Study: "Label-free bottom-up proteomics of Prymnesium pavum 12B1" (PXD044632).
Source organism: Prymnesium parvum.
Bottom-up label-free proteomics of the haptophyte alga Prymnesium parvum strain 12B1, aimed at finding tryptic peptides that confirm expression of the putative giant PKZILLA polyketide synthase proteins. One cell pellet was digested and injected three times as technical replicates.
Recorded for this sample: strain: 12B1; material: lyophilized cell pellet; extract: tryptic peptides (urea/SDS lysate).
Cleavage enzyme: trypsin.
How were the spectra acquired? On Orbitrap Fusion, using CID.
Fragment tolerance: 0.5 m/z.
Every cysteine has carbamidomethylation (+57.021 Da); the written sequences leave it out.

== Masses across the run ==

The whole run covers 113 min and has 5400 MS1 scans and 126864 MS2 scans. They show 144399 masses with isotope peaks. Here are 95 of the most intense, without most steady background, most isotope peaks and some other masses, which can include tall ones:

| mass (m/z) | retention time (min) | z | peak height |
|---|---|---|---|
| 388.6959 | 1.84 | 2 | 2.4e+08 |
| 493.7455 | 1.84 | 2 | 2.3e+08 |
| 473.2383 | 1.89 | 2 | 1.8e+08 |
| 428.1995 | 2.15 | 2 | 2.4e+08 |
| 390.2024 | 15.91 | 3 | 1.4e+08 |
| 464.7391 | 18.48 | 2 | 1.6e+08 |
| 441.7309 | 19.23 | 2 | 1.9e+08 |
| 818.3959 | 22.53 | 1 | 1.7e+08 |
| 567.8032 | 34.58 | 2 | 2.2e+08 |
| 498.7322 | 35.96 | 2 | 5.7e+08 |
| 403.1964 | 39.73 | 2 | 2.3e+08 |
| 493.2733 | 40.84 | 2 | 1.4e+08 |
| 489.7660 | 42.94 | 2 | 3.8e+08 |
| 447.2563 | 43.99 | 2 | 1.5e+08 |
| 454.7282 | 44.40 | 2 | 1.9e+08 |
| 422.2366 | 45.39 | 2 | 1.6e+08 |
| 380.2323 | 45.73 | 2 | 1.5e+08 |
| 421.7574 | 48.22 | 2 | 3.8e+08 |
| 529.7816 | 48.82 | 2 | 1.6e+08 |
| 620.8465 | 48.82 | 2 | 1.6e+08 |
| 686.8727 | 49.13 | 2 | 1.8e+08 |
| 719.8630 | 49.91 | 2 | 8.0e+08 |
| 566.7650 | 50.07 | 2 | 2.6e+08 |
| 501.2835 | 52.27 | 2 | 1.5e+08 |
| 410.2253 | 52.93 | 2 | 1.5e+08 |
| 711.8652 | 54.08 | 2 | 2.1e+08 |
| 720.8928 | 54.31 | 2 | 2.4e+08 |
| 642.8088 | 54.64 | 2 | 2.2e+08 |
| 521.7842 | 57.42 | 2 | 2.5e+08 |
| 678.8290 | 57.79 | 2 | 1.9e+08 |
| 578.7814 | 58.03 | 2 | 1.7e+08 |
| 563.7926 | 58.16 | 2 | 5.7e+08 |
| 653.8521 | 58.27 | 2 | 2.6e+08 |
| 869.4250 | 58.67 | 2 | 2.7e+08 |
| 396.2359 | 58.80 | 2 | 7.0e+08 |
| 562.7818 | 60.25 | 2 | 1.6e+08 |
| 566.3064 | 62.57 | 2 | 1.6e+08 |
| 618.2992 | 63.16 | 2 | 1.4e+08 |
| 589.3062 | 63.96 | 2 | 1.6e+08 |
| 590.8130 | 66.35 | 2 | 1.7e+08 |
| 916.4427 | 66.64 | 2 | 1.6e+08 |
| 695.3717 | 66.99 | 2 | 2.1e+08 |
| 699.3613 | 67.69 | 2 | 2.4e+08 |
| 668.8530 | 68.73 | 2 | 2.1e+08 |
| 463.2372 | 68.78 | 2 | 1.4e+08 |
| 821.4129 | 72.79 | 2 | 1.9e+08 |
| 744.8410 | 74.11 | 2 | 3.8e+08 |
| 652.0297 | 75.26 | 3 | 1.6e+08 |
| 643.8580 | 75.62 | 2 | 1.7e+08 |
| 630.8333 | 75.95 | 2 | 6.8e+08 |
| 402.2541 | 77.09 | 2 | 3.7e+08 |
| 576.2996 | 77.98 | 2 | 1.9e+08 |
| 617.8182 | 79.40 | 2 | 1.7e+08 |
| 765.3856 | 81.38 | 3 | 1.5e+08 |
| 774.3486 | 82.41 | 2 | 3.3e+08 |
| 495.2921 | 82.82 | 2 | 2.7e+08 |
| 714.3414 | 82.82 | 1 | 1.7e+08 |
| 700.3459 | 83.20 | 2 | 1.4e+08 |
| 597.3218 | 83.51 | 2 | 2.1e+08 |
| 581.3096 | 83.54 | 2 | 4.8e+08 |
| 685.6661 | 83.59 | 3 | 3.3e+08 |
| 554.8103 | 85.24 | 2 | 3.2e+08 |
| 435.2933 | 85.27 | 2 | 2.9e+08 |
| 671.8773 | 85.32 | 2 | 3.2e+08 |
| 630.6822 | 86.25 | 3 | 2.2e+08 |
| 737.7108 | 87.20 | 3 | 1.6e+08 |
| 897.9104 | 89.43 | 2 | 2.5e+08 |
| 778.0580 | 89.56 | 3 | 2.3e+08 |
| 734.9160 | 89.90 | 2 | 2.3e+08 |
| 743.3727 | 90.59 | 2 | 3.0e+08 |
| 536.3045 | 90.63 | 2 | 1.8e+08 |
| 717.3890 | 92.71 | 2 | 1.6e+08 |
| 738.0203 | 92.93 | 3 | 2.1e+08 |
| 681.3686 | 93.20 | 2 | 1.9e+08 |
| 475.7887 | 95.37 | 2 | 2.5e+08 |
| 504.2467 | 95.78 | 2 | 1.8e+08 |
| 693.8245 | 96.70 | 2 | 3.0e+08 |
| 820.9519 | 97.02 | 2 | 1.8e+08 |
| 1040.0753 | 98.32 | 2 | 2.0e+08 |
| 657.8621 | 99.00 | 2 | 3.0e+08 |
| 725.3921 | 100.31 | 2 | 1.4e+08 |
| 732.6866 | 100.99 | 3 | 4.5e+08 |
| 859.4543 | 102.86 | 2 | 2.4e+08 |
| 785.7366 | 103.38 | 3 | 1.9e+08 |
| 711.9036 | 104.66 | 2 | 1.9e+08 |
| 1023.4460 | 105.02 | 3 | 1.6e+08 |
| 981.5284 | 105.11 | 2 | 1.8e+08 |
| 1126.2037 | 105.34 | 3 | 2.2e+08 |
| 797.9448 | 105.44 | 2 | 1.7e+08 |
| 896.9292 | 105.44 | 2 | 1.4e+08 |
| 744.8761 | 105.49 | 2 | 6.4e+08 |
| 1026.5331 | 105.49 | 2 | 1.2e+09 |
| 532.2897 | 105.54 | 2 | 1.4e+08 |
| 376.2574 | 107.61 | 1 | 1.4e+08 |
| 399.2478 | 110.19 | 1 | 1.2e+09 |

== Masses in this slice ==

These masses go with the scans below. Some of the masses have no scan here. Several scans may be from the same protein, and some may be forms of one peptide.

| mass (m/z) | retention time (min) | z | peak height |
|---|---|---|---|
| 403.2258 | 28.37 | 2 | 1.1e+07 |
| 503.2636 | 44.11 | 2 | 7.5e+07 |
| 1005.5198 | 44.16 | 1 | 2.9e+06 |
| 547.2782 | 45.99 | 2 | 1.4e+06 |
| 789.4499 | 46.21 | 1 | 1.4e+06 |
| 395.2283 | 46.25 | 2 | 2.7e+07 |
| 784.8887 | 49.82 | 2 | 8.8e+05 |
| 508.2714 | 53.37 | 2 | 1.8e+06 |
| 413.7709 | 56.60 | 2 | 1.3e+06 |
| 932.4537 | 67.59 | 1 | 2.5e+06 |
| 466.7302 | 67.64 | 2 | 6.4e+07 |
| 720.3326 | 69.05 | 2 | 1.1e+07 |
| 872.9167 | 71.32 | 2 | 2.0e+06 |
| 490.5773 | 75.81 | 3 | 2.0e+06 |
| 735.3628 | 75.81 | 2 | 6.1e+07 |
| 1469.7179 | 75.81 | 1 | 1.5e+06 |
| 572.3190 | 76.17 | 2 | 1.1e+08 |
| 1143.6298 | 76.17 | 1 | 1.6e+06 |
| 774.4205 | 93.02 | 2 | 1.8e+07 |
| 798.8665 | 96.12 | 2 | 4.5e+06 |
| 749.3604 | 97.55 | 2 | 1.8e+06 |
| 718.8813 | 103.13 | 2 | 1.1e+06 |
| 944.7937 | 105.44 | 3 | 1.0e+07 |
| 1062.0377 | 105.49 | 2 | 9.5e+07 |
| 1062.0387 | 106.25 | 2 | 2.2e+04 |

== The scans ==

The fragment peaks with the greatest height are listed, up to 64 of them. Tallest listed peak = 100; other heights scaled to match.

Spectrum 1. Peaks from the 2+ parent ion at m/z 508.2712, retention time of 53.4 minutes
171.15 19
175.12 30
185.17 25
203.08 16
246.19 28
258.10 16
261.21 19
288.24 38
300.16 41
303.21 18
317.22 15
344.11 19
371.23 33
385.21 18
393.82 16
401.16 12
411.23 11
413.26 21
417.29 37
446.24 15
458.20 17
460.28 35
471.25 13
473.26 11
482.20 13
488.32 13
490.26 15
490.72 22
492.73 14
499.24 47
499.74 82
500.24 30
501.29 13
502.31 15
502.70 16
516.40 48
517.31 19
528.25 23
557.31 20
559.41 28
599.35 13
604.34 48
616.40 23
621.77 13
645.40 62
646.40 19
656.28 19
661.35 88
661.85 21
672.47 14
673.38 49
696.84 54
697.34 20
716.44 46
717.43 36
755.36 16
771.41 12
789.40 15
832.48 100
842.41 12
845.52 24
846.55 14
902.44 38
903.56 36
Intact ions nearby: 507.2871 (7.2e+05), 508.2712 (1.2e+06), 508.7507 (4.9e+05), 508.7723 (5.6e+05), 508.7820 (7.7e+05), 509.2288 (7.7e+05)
Assignments: 175.12 [y1], 288.24 [y2], 417.29 [y3], 516.40 [y4], 645.40 [y5], 716.44 [y6], 845.52 [y7], 902.44 [y8], 171.15 [b2], 300.16 [b3], 371.23 [b4], 599.35 [b6], 482.20 [b5-H2O], 499.24 [precursor-H2O²⁺], 517.31 [y4 iso1], 646.40 [y5 iso1], 846.55 [y7 iso1]
Candidate sequences:
#1 IGEAEVELR | 0.99

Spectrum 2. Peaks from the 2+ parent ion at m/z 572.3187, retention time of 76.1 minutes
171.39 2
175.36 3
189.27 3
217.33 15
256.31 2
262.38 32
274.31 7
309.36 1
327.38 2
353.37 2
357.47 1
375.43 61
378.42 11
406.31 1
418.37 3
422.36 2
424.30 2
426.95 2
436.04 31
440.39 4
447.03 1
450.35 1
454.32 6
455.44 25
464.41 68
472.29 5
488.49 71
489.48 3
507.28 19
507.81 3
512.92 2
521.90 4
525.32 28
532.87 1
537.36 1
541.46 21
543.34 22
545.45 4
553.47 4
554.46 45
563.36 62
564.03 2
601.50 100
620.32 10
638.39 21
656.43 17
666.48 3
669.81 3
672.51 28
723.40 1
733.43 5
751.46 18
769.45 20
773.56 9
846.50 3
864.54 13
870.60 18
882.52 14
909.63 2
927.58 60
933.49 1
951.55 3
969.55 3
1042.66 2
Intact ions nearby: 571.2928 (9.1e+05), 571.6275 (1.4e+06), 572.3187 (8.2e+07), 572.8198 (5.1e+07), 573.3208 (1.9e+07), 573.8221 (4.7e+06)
Assignments: 175.36 [y1], 262.38 [y2], 375.43 [y3], 488.49 [y4], 601.50 [y5], 672.51 [y6], 773.56 [y7], 870.60 [y8], 436.04 [y8²⁺], 927.58 [y9], 464.41 [y9²⁺], 521.90 [y10²⁺], 217.33 [b2], 274.31 [b3], 472.29 [b5], 543.34 [b6], 656.43 [b7], 769.45 [b8], 882.52 [b9], 969.55 [b10], 378.42 [y7-H2O²⁺], 455.44 [y9-H2O²⁺], 454.32 [b5-H2O], 525.32 [b6-H2O], 638.39 [b7-H2O], 751.46 [b8-H2O], 864.54 [b9-H2O], 951.55 [b10-H2O], 189.27 [a2], 563.36 [precursor-H2O²⁺], 489.48 [y4 iso1]
Candidate sequences:
#1 TDGPTALILSR | 0.99

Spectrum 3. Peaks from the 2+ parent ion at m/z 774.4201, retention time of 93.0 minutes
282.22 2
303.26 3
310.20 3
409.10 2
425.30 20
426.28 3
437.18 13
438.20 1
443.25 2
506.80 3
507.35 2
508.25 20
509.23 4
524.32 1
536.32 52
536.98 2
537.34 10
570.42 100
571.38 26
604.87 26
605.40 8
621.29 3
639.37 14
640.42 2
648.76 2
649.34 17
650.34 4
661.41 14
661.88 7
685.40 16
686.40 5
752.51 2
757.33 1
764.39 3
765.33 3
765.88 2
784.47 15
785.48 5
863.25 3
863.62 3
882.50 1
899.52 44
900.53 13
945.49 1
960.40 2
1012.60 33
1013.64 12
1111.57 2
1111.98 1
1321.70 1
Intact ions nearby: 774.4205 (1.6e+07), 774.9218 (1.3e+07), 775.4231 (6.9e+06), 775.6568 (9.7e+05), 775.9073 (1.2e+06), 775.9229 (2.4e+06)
Assignments: 303.26 [y2], 570.42 [y5], 685.40 [y6], 784.47 [y7], 899.52 [y8], 1012.60 [y9], 506.80 [y9²⁺], 604.87 [y11²⁺], 661.41 [y12²⁺], 437.18 [b4], 536.32 [b5], 649.34 [b6], 764.39 [b7], 863.62 [b8], 882.50 [y8-NH3], 409.10 [a4], 508.25 [a5], 621.29 [a6], 438.20 [b4 iso1], 571.38 [y5 iso1], 650.34 [b6 iso1], 686.40 [y6 iso1], 785.48 [y7 iso1], 900.53 [y8 iso1], 1013.64 [y9 iso1]
Candidate sequences:
#1 (pyro)-QDLPVIDVDPAVKR | 0.99

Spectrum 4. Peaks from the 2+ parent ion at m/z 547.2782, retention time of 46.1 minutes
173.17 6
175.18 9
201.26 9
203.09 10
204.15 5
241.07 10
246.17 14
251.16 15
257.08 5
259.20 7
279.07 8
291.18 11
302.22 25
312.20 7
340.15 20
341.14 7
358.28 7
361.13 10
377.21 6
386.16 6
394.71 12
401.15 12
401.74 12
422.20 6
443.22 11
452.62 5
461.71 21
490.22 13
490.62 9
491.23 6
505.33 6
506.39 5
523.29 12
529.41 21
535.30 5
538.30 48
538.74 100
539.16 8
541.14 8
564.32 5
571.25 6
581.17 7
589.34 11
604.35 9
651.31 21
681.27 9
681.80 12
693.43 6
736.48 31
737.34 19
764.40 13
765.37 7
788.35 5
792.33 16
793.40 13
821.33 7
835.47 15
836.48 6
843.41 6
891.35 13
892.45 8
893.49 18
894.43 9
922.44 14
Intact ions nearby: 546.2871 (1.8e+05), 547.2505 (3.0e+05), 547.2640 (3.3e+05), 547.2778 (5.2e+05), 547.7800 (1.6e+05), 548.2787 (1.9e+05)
Assignments: 204.15 [y2], 291.18 [y3], 422.20 [y4], 523.29 [y5], 651.31 [y6], 764.40 [y7], 893.49 [y8], 201.26 [b2], 443.22 [b4], 571.25 [b5], 505.33 [y5-H2O], 312.20 [b3-H2O], 173.17 [a2], 302.22 [a3], 538.74 [precursor-H2O²⁺], 765.37 [y7 iso1], 894.43 [y8 iso1]
Candidate sequences:
#1 LSELQTMSGK | 0.99

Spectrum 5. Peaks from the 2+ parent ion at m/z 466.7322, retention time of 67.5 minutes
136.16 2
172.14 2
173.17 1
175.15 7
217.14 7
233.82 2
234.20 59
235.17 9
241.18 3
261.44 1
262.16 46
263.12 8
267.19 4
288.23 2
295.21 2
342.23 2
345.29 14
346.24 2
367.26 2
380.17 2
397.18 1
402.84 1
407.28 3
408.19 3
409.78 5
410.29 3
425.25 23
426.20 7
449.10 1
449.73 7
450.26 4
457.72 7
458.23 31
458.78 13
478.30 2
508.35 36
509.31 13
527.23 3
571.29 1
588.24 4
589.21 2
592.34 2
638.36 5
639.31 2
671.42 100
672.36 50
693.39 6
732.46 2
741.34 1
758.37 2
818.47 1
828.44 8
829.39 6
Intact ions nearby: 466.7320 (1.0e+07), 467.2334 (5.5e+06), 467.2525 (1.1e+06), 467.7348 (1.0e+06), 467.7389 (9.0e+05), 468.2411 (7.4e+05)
Assignments: 175.15 [y1], 288.23 [y2], 345.29 [y3], 508.35 [y4], 671.42 [y5], 409.78 [y6²⁺], 262.16 [b2], 425.25 [b3], 588.24 [b4], 758.37 [b6], 407.28 [b3-H2O], 234.20 [a2], 136.16 [imm Y], 426.20 [b3 iso1], 509.31 [y4 iso1], 589.21 [b4 iso1], 672.36 [y5 iso1]
Candidate sequences:
#1 NFYYGIR | 0.99

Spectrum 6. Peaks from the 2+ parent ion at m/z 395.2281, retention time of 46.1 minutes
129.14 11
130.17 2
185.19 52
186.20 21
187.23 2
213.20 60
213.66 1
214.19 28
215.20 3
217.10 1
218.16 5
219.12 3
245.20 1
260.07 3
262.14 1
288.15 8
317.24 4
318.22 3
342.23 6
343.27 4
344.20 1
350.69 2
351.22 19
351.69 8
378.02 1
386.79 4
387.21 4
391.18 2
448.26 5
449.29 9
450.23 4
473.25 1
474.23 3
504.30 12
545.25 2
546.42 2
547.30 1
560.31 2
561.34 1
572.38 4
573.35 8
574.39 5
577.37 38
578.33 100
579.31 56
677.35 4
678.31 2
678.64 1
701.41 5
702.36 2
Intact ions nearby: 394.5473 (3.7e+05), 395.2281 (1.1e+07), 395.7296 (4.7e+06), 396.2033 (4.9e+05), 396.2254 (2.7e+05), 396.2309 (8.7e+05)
Assignments: 218.16 [y2], 317.24 [y3], 448.26 [y4], 577.37 [y5], 213.20 [b2], 342.23 [b3], 473.25 [b4], 572.38 [b5], 560.31 [y5-NH3], 185.19 [a2], 561.34 [y5-NH3 iso1]
Candidate sequences:
#1 LVEMVKA | 0.99

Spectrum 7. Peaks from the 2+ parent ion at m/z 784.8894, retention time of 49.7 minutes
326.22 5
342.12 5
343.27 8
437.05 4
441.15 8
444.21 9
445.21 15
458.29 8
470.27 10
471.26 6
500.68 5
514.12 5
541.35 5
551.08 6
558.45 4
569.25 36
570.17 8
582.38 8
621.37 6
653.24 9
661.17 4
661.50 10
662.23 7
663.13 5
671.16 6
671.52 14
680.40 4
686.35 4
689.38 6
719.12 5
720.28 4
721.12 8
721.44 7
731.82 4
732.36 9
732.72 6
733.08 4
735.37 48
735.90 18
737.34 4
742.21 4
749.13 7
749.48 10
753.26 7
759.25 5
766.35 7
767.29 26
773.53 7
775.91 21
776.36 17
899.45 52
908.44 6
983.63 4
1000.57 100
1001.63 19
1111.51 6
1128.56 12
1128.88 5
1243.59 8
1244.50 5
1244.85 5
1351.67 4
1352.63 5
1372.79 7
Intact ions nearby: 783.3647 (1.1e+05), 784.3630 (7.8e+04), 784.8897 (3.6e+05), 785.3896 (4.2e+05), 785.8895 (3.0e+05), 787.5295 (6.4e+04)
Assignments: 445.21 [y4], 661.50 [y6], 1000.57 [y9], 1128.56 [y10], 1243.59 [y11], 735.37 [y13²⁺], 326.22 [b3], 441.15 [b4], 569.25 [b5], 908.44 [b8], 1351.67 [b12], 1111.51 [y10-NH3], 541.35 [a5], 775.91 [precursor-H2O²⁺], 570.17 [b5 iso1], 1001.63 [y9 iso1], 1244.50 [y11 iso1]
Candidate sequences:
#1 VPEDQPLESEQVAK | 0.99

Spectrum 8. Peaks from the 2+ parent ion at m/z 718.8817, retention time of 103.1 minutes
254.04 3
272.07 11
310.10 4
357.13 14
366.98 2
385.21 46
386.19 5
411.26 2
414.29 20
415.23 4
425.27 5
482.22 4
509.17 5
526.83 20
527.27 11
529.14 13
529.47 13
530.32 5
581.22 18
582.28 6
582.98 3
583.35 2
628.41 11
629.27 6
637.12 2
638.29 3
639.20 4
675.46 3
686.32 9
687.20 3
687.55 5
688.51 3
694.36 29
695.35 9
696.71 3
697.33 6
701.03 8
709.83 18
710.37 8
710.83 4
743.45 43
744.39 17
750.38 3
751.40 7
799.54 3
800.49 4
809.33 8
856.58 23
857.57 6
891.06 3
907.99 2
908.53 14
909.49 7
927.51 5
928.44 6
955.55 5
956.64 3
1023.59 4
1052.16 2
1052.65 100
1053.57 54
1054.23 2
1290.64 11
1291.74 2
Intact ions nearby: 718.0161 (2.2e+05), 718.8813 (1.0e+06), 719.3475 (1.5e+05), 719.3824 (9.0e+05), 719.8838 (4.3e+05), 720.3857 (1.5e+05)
Assignments: 414.29 [y4], 529.47 [y5], 628.41 [y6], 743.45 [y7], 856.58 [y8], 955.55 [y9], 1052.65 [y10], 526.83 [y10²⁺], 272.07 [b2], 385.21 [b3], 482.22 [b4], 581.22 [b5], 694.36 [b6], 809.33 [b7], 908.53 [b8], 1023.59 [b9], 1290.64 [b12], 254.04 [b2-H2O], 357.13 [a3], 709.83 [precursor-H2O²⁺], 386.19 [b3 iso1], 415.23 [y4 iso1], 530.32 [y5 iso1], 582.28 [b5 iso1], 629.27 [y6 iso1], 695.35 [b6 iso1], 744.39 [y7 iso1], 857.57 [y8 iso1], 909.49 [b8 iso1], 956.64 [y9 iso1], 1053.57 [y10 iso1], 1291.74 [b12 iso1]
Candidate sequences:
#1 (fo)-QDLPVIDVDPAVK | 0.90

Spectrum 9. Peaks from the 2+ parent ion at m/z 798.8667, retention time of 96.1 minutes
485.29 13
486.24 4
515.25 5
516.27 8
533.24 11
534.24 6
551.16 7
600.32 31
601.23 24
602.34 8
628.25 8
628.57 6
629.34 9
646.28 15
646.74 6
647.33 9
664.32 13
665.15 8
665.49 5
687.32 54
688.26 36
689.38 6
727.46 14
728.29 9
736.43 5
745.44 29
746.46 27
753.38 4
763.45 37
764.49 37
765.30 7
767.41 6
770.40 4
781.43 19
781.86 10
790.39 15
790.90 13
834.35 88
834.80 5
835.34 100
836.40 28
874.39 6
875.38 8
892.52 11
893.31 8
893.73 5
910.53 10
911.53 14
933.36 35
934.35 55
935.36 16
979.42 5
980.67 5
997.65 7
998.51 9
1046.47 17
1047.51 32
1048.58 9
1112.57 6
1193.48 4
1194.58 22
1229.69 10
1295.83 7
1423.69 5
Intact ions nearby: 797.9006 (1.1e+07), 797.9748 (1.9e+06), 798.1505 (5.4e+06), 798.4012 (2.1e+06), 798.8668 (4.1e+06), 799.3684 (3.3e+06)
Assignments: 485.29 [y3], 600.32 [y4], 687.32 [y5], 834.35 [y6], 933.36 [y7], 1046.47 [y8], 1193.48 [y9], 551.16 [b6], 664.32 [b7], 763.45 [b8], 910.53 [b9], 997.65 [b10], 1112.57 [b11], 533.24 [b6-H2O], 646.28 [b7-H2O], 745.44 [b8-H2O], 892.52 [b9-H2O], 979.42 [b10-H2O], 486.24 [y3 iso1]
Candidate sequences:
#1 ASGSTFLVFSDYM(ox)R | 0.99

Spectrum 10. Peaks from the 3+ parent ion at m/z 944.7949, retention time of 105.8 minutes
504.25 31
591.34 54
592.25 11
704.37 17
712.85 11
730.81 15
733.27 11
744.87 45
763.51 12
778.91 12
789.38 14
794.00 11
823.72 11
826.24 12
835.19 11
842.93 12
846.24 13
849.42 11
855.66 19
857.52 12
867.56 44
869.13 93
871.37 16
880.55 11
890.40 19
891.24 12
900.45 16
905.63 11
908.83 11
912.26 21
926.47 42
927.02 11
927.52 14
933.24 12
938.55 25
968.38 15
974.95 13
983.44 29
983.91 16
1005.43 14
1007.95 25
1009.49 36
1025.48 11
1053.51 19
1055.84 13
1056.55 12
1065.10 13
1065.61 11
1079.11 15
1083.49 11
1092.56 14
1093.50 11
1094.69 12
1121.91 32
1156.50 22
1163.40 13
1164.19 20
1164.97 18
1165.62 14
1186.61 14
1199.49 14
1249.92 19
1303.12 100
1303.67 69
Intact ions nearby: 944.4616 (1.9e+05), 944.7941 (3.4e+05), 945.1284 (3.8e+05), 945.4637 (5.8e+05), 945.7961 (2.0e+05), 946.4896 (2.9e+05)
Assignments: 504.25 [y4], 591.34 [y5], 704.37 [y6], 867.56 [y7], 938.55 [y8], 1009.49 [y9], 890.40 [y17²⁺], 968.38 [y18²⁺], 1083.49 [y20²⁺], 1303.12 [y24²⁺], 869.13 [y24³⁺], 1053.51 [b9], 983.44 [b19²⁺], 1065.10 [b20²⁺], 1121.91 [b21²⁺], 849.42 [y7-H2O], 592.25 [y5 iso1]
Candidate sequences:
#1 NIPNLDVMRPGDAEETAAAYISSIER | 0.90

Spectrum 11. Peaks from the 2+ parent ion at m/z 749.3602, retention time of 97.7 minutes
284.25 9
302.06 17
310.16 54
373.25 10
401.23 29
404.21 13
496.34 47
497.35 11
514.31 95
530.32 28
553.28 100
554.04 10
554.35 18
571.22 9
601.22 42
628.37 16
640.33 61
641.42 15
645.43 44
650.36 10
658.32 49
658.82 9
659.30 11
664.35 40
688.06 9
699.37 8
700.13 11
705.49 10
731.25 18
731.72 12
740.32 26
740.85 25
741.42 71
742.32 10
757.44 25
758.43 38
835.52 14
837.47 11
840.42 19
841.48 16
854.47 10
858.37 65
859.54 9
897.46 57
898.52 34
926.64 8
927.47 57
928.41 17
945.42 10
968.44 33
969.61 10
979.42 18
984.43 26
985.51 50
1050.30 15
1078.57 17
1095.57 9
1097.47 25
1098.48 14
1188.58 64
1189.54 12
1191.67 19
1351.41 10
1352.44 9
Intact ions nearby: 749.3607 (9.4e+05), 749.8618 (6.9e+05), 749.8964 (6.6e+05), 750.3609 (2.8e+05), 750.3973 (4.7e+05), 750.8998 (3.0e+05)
Assignments: 310.16 [y2], 496.34 [y3], 553.28 [y4], 640.33 [y5], 741.42 [y6], 897.46 [y8], 968.44 [y9], 1097.47 [y10], 302.06 [b3], 401.23 [b4], 530.32 [b5], 601.22 [b6], 658.32 [b7], 757.44 [b8], 858.37 [b9], 945.42 [b10], 1188.58 [b12], 284.25 [b3-H2O], 927.47 [b10-H2O], 984.43 [b11-H2O], 373.25 [a4], 840.42 [y7 or b9-H2O], 740.32 [precursor-H2O²⁺], 497.35 [y3 iso1], 641.42 [y5 iso1], 742.32 [y6 iso1], 859.54 [b9 iso1], 898.52 [y8 iso1], 928.41 [b10-H2O iso1], 969.61 [y9 iso1], 1098.48 [y10 iso1], 1189.54 [b12 iso1]
Candidate sequences:
#1 (fo)-TTAVEAGVTSGWYK | 0.90

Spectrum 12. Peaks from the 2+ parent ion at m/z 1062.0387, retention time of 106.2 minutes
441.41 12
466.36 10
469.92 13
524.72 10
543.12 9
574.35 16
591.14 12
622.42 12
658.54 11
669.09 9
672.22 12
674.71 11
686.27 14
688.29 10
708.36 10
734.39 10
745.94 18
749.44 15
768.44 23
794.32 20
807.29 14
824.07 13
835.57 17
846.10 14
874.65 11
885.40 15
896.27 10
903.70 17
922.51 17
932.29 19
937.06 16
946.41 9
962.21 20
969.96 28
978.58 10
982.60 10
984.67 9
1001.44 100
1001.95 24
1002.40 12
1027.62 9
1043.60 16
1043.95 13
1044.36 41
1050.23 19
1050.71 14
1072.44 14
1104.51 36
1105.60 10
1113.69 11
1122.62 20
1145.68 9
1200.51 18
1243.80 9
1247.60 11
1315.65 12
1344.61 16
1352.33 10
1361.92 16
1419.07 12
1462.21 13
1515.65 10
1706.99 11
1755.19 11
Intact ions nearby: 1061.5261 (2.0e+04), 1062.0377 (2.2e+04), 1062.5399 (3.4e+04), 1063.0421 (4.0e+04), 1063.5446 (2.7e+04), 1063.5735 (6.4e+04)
Assignments: 1001.44 [y9], 1072.44 [y10], 794.32 [b7], 1122.62 [b11], 466.36 [b5-H2O], 946.41 [b9-H2O], 1104.51 [b11-H2O], 1105.60 [b11-H2O iso1]
Candidate sequences:
#1 VLGVDYFGLSAPGPEVFEAR | 0.60

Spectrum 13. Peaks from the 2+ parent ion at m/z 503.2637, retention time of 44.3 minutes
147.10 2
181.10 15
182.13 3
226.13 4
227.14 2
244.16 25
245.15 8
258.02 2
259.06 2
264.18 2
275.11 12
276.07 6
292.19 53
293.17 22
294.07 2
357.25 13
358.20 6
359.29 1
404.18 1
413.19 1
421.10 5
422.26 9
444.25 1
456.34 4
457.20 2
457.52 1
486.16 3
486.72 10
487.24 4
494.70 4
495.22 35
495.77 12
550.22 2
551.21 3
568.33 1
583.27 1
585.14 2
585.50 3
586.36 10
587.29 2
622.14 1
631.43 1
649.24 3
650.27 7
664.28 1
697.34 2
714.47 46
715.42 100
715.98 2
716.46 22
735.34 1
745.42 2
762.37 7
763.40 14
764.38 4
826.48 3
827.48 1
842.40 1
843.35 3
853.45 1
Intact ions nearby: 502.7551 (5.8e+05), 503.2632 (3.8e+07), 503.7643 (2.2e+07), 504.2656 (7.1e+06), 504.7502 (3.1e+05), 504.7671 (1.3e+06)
Assignments: 244.16 [y2], 357.25 [y3], 456.34 [y4], 585.50 [y5], 714.47 [y6], 292.19 [b2], 421.10 [b3], 550.22 [b4], 649.24 [b5], 762.37 [b6], 226.13 [y2-H2O], 697.34 [y6-NH3], 275.11 [b2-NH3], 745.42 [b6-NH3], 495.22 [precursor-NH3²⁺]
Candidate sequences:
#1 YQEEVLPK | 0.99

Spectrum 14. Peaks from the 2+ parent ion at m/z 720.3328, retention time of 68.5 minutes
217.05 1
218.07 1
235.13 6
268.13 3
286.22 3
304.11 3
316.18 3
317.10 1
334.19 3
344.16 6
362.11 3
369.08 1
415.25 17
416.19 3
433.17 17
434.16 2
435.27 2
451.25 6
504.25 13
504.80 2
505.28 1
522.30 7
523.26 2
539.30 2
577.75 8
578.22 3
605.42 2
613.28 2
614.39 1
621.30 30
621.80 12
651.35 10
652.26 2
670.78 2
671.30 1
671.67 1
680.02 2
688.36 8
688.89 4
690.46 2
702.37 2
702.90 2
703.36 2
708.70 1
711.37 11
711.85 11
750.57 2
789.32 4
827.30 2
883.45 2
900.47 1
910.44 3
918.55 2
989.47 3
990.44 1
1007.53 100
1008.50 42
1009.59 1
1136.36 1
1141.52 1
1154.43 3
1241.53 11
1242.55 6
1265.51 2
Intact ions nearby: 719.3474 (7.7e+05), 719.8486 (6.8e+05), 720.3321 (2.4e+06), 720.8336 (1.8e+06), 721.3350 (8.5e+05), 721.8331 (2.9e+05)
Assignments: 304.11 [y2], 451.25 [y3], 522.30 [y4], 651.35 [y5], 910.44 [y7], 1007.53 [y8], 1154.43 [y9], 577.75 [y9²⁺], 1241.53 [y10], 621.30 [y10²⁺], 286.22 [b3], 433.17 [b4], 789.32 [b7], 268.13 [b3-H2O], 415.25 [b4-H2O], 504.25 [y4-H2O or y8²⁺], 711.37 [precursor-H2O²⁺], 523.26 [y4 iso1], 652.26 [y5 iso1], 1008.50 [y8 iso1], 1242.55 [y10 iso1]
Candidate sequences:
#1 VVSM(ox)PCVEAFER | 0.99

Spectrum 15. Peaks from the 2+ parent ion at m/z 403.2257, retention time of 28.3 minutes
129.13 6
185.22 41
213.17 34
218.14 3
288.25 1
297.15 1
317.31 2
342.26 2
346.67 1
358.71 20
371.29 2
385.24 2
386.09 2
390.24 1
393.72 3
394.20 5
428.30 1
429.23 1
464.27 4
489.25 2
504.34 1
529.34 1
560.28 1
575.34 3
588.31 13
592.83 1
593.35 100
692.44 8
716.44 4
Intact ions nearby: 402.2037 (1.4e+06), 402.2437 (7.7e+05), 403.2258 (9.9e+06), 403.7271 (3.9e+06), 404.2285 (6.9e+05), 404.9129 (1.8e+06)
Compared with scan 6, the neutral mass is about 16.00 Da heavier. Recurring here: that scan's b2 and y2. Shifted by that mass: scan 6's b4 to 489.25, b5 to 588.31, y4 to 464.27, y5 to 593.35.
Assignments: 218.14 [y2], 464.27 [y4], 593.35 [y5], 692.44 [y6], 213.17 [b2], 489.25 [b4], 588.31 [b5], 716.44 [b6], 358.71 [b6²⁺], 575.34 [y5-H2O], 185.22 [a2], 394.20 [precursor-H2O²⁺]
Candidate sequences:
#1 LVEM(ox)VKA | 0.99

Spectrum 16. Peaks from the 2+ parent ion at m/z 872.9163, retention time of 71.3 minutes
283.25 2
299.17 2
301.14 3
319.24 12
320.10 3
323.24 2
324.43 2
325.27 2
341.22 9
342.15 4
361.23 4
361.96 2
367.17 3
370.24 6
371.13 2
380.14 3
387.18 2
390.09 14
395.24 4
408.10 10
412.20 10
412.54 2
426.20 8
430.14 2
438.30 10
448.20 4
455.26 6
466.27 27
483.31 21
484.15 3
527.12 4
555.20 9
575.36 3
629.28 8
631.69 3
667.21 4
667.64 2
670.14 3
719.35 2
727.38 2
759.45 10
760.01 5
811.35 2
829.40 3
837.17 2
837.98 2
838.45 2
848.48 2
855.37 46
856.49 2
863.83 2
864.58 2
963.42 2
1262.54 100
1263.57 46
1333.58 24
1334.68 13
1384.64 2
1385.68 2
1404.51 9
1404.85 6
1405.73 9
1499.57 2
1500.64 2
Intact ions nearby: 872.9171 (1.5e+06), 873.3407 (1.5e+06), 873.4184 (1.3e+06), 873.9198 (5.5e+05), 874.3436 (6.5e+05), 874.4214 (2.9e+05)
Assignments: 361.23 [y3], 575.36 [y5], 719.35 [y7], 963.42 [y9], 1262.54 [y12], 631.69 [y12²⁺], 1333.58 [y13], 1404.51 [y14], 759.45 [y15²⁺], 341.22 [b3], 412.20 [b4], 483.31 [b5], 1384.64 [b14], 323.24 [b3-H2O], 395.24 [b4-NH3], 466.27 [b5-NH3], 455.26 [a5], 484.15 [b5 iso1], 1263.57 [y12 iso1], 1334.68 [y13 iso1], 1385.68 [b14 iso1]
Candidate sequences:
#1 NLLAAPSDDEGSTIDAR | 0.99

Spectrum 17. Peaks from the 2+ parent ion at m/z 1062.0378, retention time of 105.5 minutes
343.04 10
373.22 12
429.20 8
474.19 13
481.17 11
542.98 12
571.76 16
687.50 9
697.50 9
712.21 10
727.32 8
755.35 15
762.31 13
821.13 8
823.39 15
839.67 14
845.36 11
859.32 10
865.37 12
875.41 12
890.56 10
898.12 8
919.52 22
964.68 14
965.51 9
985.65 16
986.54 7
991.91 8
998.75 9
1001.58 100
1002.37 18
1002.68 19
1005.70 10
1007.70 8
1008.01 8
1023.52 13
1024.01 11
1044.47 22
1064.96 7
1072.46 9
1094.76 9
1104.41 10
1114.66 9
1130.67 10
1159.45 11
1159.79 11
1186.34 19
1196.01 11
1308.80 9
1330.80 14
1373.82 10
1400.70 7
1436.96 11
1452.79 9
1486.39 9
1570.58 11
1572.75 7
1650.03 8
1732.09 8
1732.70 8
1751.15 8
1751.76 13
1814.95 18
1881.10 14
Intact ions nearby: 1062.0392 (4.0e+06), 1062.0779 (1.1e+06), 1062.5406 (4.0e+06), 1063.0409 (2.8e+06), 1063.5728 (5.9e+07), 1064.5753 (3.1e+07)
Assignments: 1001.58 [y9], 1072.46 [y10], 1159.79 [y11], 964.68 [b9], 1373.82 [b14], 1094.76 [a11], 965.51 [b9 iso1]
Candidate sequences:
#1 VLGVDYFGLSAPGPEVFEAR | 0.60

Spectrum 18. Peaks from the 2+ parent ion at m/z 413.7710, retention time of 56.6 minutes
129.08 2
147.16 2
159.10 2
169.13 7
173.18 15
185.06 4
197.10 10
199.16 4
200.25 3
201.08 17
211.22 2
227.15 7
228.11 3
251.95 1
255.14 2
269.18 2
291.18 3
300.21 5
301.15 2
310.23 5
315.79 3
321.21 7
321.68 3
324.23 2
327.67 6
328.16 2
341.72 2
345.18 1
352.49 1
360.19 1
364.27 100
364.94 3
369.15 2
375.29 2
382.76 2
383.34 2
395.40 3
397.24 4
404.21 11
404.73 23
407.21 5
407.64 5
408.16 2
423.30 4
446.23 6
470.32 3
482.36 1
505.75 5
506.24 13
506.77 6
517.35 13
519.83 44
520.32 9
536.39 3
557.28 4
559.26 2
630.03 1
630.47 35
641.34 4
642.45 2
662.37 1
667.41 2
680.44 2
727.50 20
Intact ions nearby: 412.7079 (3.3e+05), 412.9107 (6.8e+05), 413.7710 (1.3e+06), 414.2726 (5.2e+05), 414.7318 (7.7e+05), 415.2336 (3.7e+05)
Assignments: 147.16 [y1], 291.18 [y3], 404.21 [y4], 517.35 [y5], 630.47 [y6], 315.79 [y6²⁺], 727.50 [y7], 364.27 [y7²⁺], 197.10 [b2], 310.23 [b3], 423.30 [b4], 536.39 [b5], 169.13 [a2], 404.73 [precursor-H2O²⁺]
Candidate sequences:
#1 VPLIISGK | 0.99

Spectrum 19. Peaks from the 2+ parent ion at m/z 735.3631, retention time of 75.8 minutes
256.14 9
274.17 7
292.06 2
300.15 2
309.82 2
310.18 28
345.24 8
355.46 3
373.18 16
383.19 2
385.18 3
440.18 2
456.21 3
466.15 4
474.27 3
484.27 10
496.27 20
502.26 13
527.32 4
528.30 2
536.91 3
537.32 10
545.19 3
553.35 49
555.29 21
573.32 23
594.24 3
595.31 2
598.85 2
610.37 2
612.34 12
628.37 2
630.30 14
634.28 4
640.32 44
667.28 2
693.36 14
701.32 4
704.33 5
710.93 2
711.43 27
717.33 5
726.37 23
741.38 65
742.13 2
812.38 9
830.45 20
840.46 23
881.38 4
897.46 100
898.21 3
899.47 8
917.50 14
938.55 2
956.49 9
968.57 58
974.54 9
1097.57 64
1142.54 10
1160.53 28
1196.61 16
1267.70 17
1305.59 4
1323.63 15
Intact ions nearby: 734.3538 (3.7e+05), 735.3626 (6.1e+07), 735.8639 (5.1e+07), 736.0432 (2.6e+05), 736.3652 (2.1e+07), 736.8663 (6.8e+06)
Compared with scan 11, this peptide measures about 27.99 Da lighter. The peaks in common include scan 11's y2, y3, y4, y5, y6, y8, y9 and y10. Shifted by that mass: that scan's b3 to 274.17, b4 to 373.18, b5 to 502.26, b6 to 573.32, b7 to 630.30.
Assignments: 310.18 [y2], 496.27 [y3], 553.35 [y4], 640.32 [y5], 741.38 [y6], 840.46 [y7], 897.46 [y8], 968.57 [y9], 1097.57 [y10], 1196.61 [y11], 1267.70 [y12], 634.28 [y12²⁺], 274.17 [b3], 373.18 [b4], 502.26 [b5], 573.32 [b6], 630.30 [b7], 830.45 [b9], 917.50 [b10], 974.54 [b11], 1160.53 [b12], 1323.63 [b13], 256.14 [b3-H2O], 484.27 [b5-H2O], 555.29 [b6-H2O], 612.34 [b7-H2O], 711.43 [b8-H2O], 812.38 [b9-H2O], 899.47 [b10-H2O], 956.49 [b11-H2O], 1142.54 [b12-H2O], 1305.59 [b13-H2O], 345.24 [a4], 474.27 [a5], 545.19 [a6], 701.32 [a8], 726.37 [precursor-H2O²⁺]
Candidate sequences:
#1 TTAVEAGVTSGWYK | 0.99

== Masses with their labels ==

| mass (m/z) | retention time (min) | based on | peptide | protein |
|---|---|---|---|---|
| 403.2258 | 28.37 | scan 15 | LVEM(ox)VKA | Transketolase (A0AB34K965) |
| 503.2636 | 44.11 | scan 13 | YQEEVLPK | Transketolase (A0AB34K965) |
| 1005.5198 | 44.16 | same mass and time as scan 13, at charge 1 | YQEEVLPK | Transketolase (A0AB34K965) |
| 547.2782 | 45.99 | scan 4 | LSELQTMSGK | t-SNARE coiled-coil homology domain-containing protein (A0AB34IP39) |
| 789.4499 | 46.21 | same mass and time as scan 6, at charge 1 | LVEMVKA | Transketolase (A0AB34K965) |
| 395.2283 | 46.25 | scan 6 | LVEMVKA | Transketolase (A0AB34K965) |
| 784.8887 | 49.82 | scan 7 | VPEDQPLESEQVAK | Protein translocase subunit SecA (A0AB34JJY2) |
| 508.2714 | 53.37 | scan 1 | IGEAEVELR | t-SNARE coiled-coil homology domain-containing protein (A0AB34IP39) |
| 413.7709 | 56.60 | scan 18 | VPLIISGK | Protein translocase subunit SecA (A0AB34JJY2) |
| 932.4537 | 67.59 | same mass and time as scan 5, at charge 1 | NFYYGIR | Transketolase (A0AB34K965) |
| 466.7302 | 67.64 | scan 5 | NFYYGIR | Transketolase (A0AB34K965) |
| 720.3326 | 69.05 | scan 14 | VVSM(ox)PCVEAFER | Transketolase (A0AB34K965) |
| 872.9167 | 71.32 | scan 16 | NLLAAPSDDEGSTIDAR | t-SNARE coiled-coil homology domain-containing protein (A0AB34IP39) |
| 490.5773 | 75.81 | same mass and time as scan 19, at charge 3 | TTAVEAGVTSGWYK | Transketolase (A0AB34K965) |
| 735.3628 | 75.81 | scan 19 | TTAVEAGVTSGWYK | Transketolase (A0AB34K965) |
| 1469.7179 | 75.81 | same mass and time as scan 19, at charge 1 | TTAVEAGVTSGWYK | Transketolase (A0AB34K965) |
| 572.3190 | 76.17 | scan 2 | TDGPTALILSR | Transketolase (A0AB34K965) |
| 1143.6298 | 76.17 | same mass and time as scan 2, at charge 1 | TDGPTALILSR | Transketolase (A0AB34K965) |
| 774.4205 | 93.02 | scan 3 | (pyro)-QDLPVIDVDPAVKR | Transketolase (A0AB34K965) |
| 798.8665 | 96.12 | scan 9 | ASGSTFLVFSDYM(ox)R | Transketolase (A0AB34K965) |
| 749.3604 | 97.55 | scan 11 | (fo)-TTAVEAGVTSGWYK | Transketolase (A0AB34K965) |
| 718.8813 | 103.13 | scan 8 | (fo)-QDLPVIDVDPAVK | Transketolase (A0AB34K965) |
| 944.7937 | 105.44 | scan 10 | NIPNLDVMRPGDAEETAAAYISSIER | Transketolase (A0AB34K965) |
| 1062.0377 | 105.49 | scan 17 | VLGVDYFGLSAPGPEVFEAR (uncertain) | Transketolase (A0AB34K965), if the peptide is right |
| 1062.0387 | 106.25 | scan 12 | VLGVDYFGLSAPGPEVFEAR (uncertain) | Transketolase (A0AB34K965), if the peptide is right |

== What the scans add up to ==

- Scans 1, 4 and 16: 3 peptides of t-SNARE coiled-coil homology domain-containing protein (AB1Y20_010987, A0AB34IP39). These scans cover residues 38-54, 80-89 and 274-282 of its 318 residues.
- Scans 2, 3, 5, 6, 8, 9, 10, 11, 13, 14, 15 and 19: 10 peptides of Transketolase (AB1Y20_001619, A0AB34K965). These scans cover residues 444-450, 469-482, 524-574, 618-629, 634-641, 647-660 and 691-697 of its 697 residues. Scans 12 and 17 may belong here too.
- Scans 7 and 18: 2 peptides of Protein translocase subunit SecA (AB1Y20_022758, A0AB34JJY2). These scans cover residues 377-384 and 836-849 of its 1059 residues.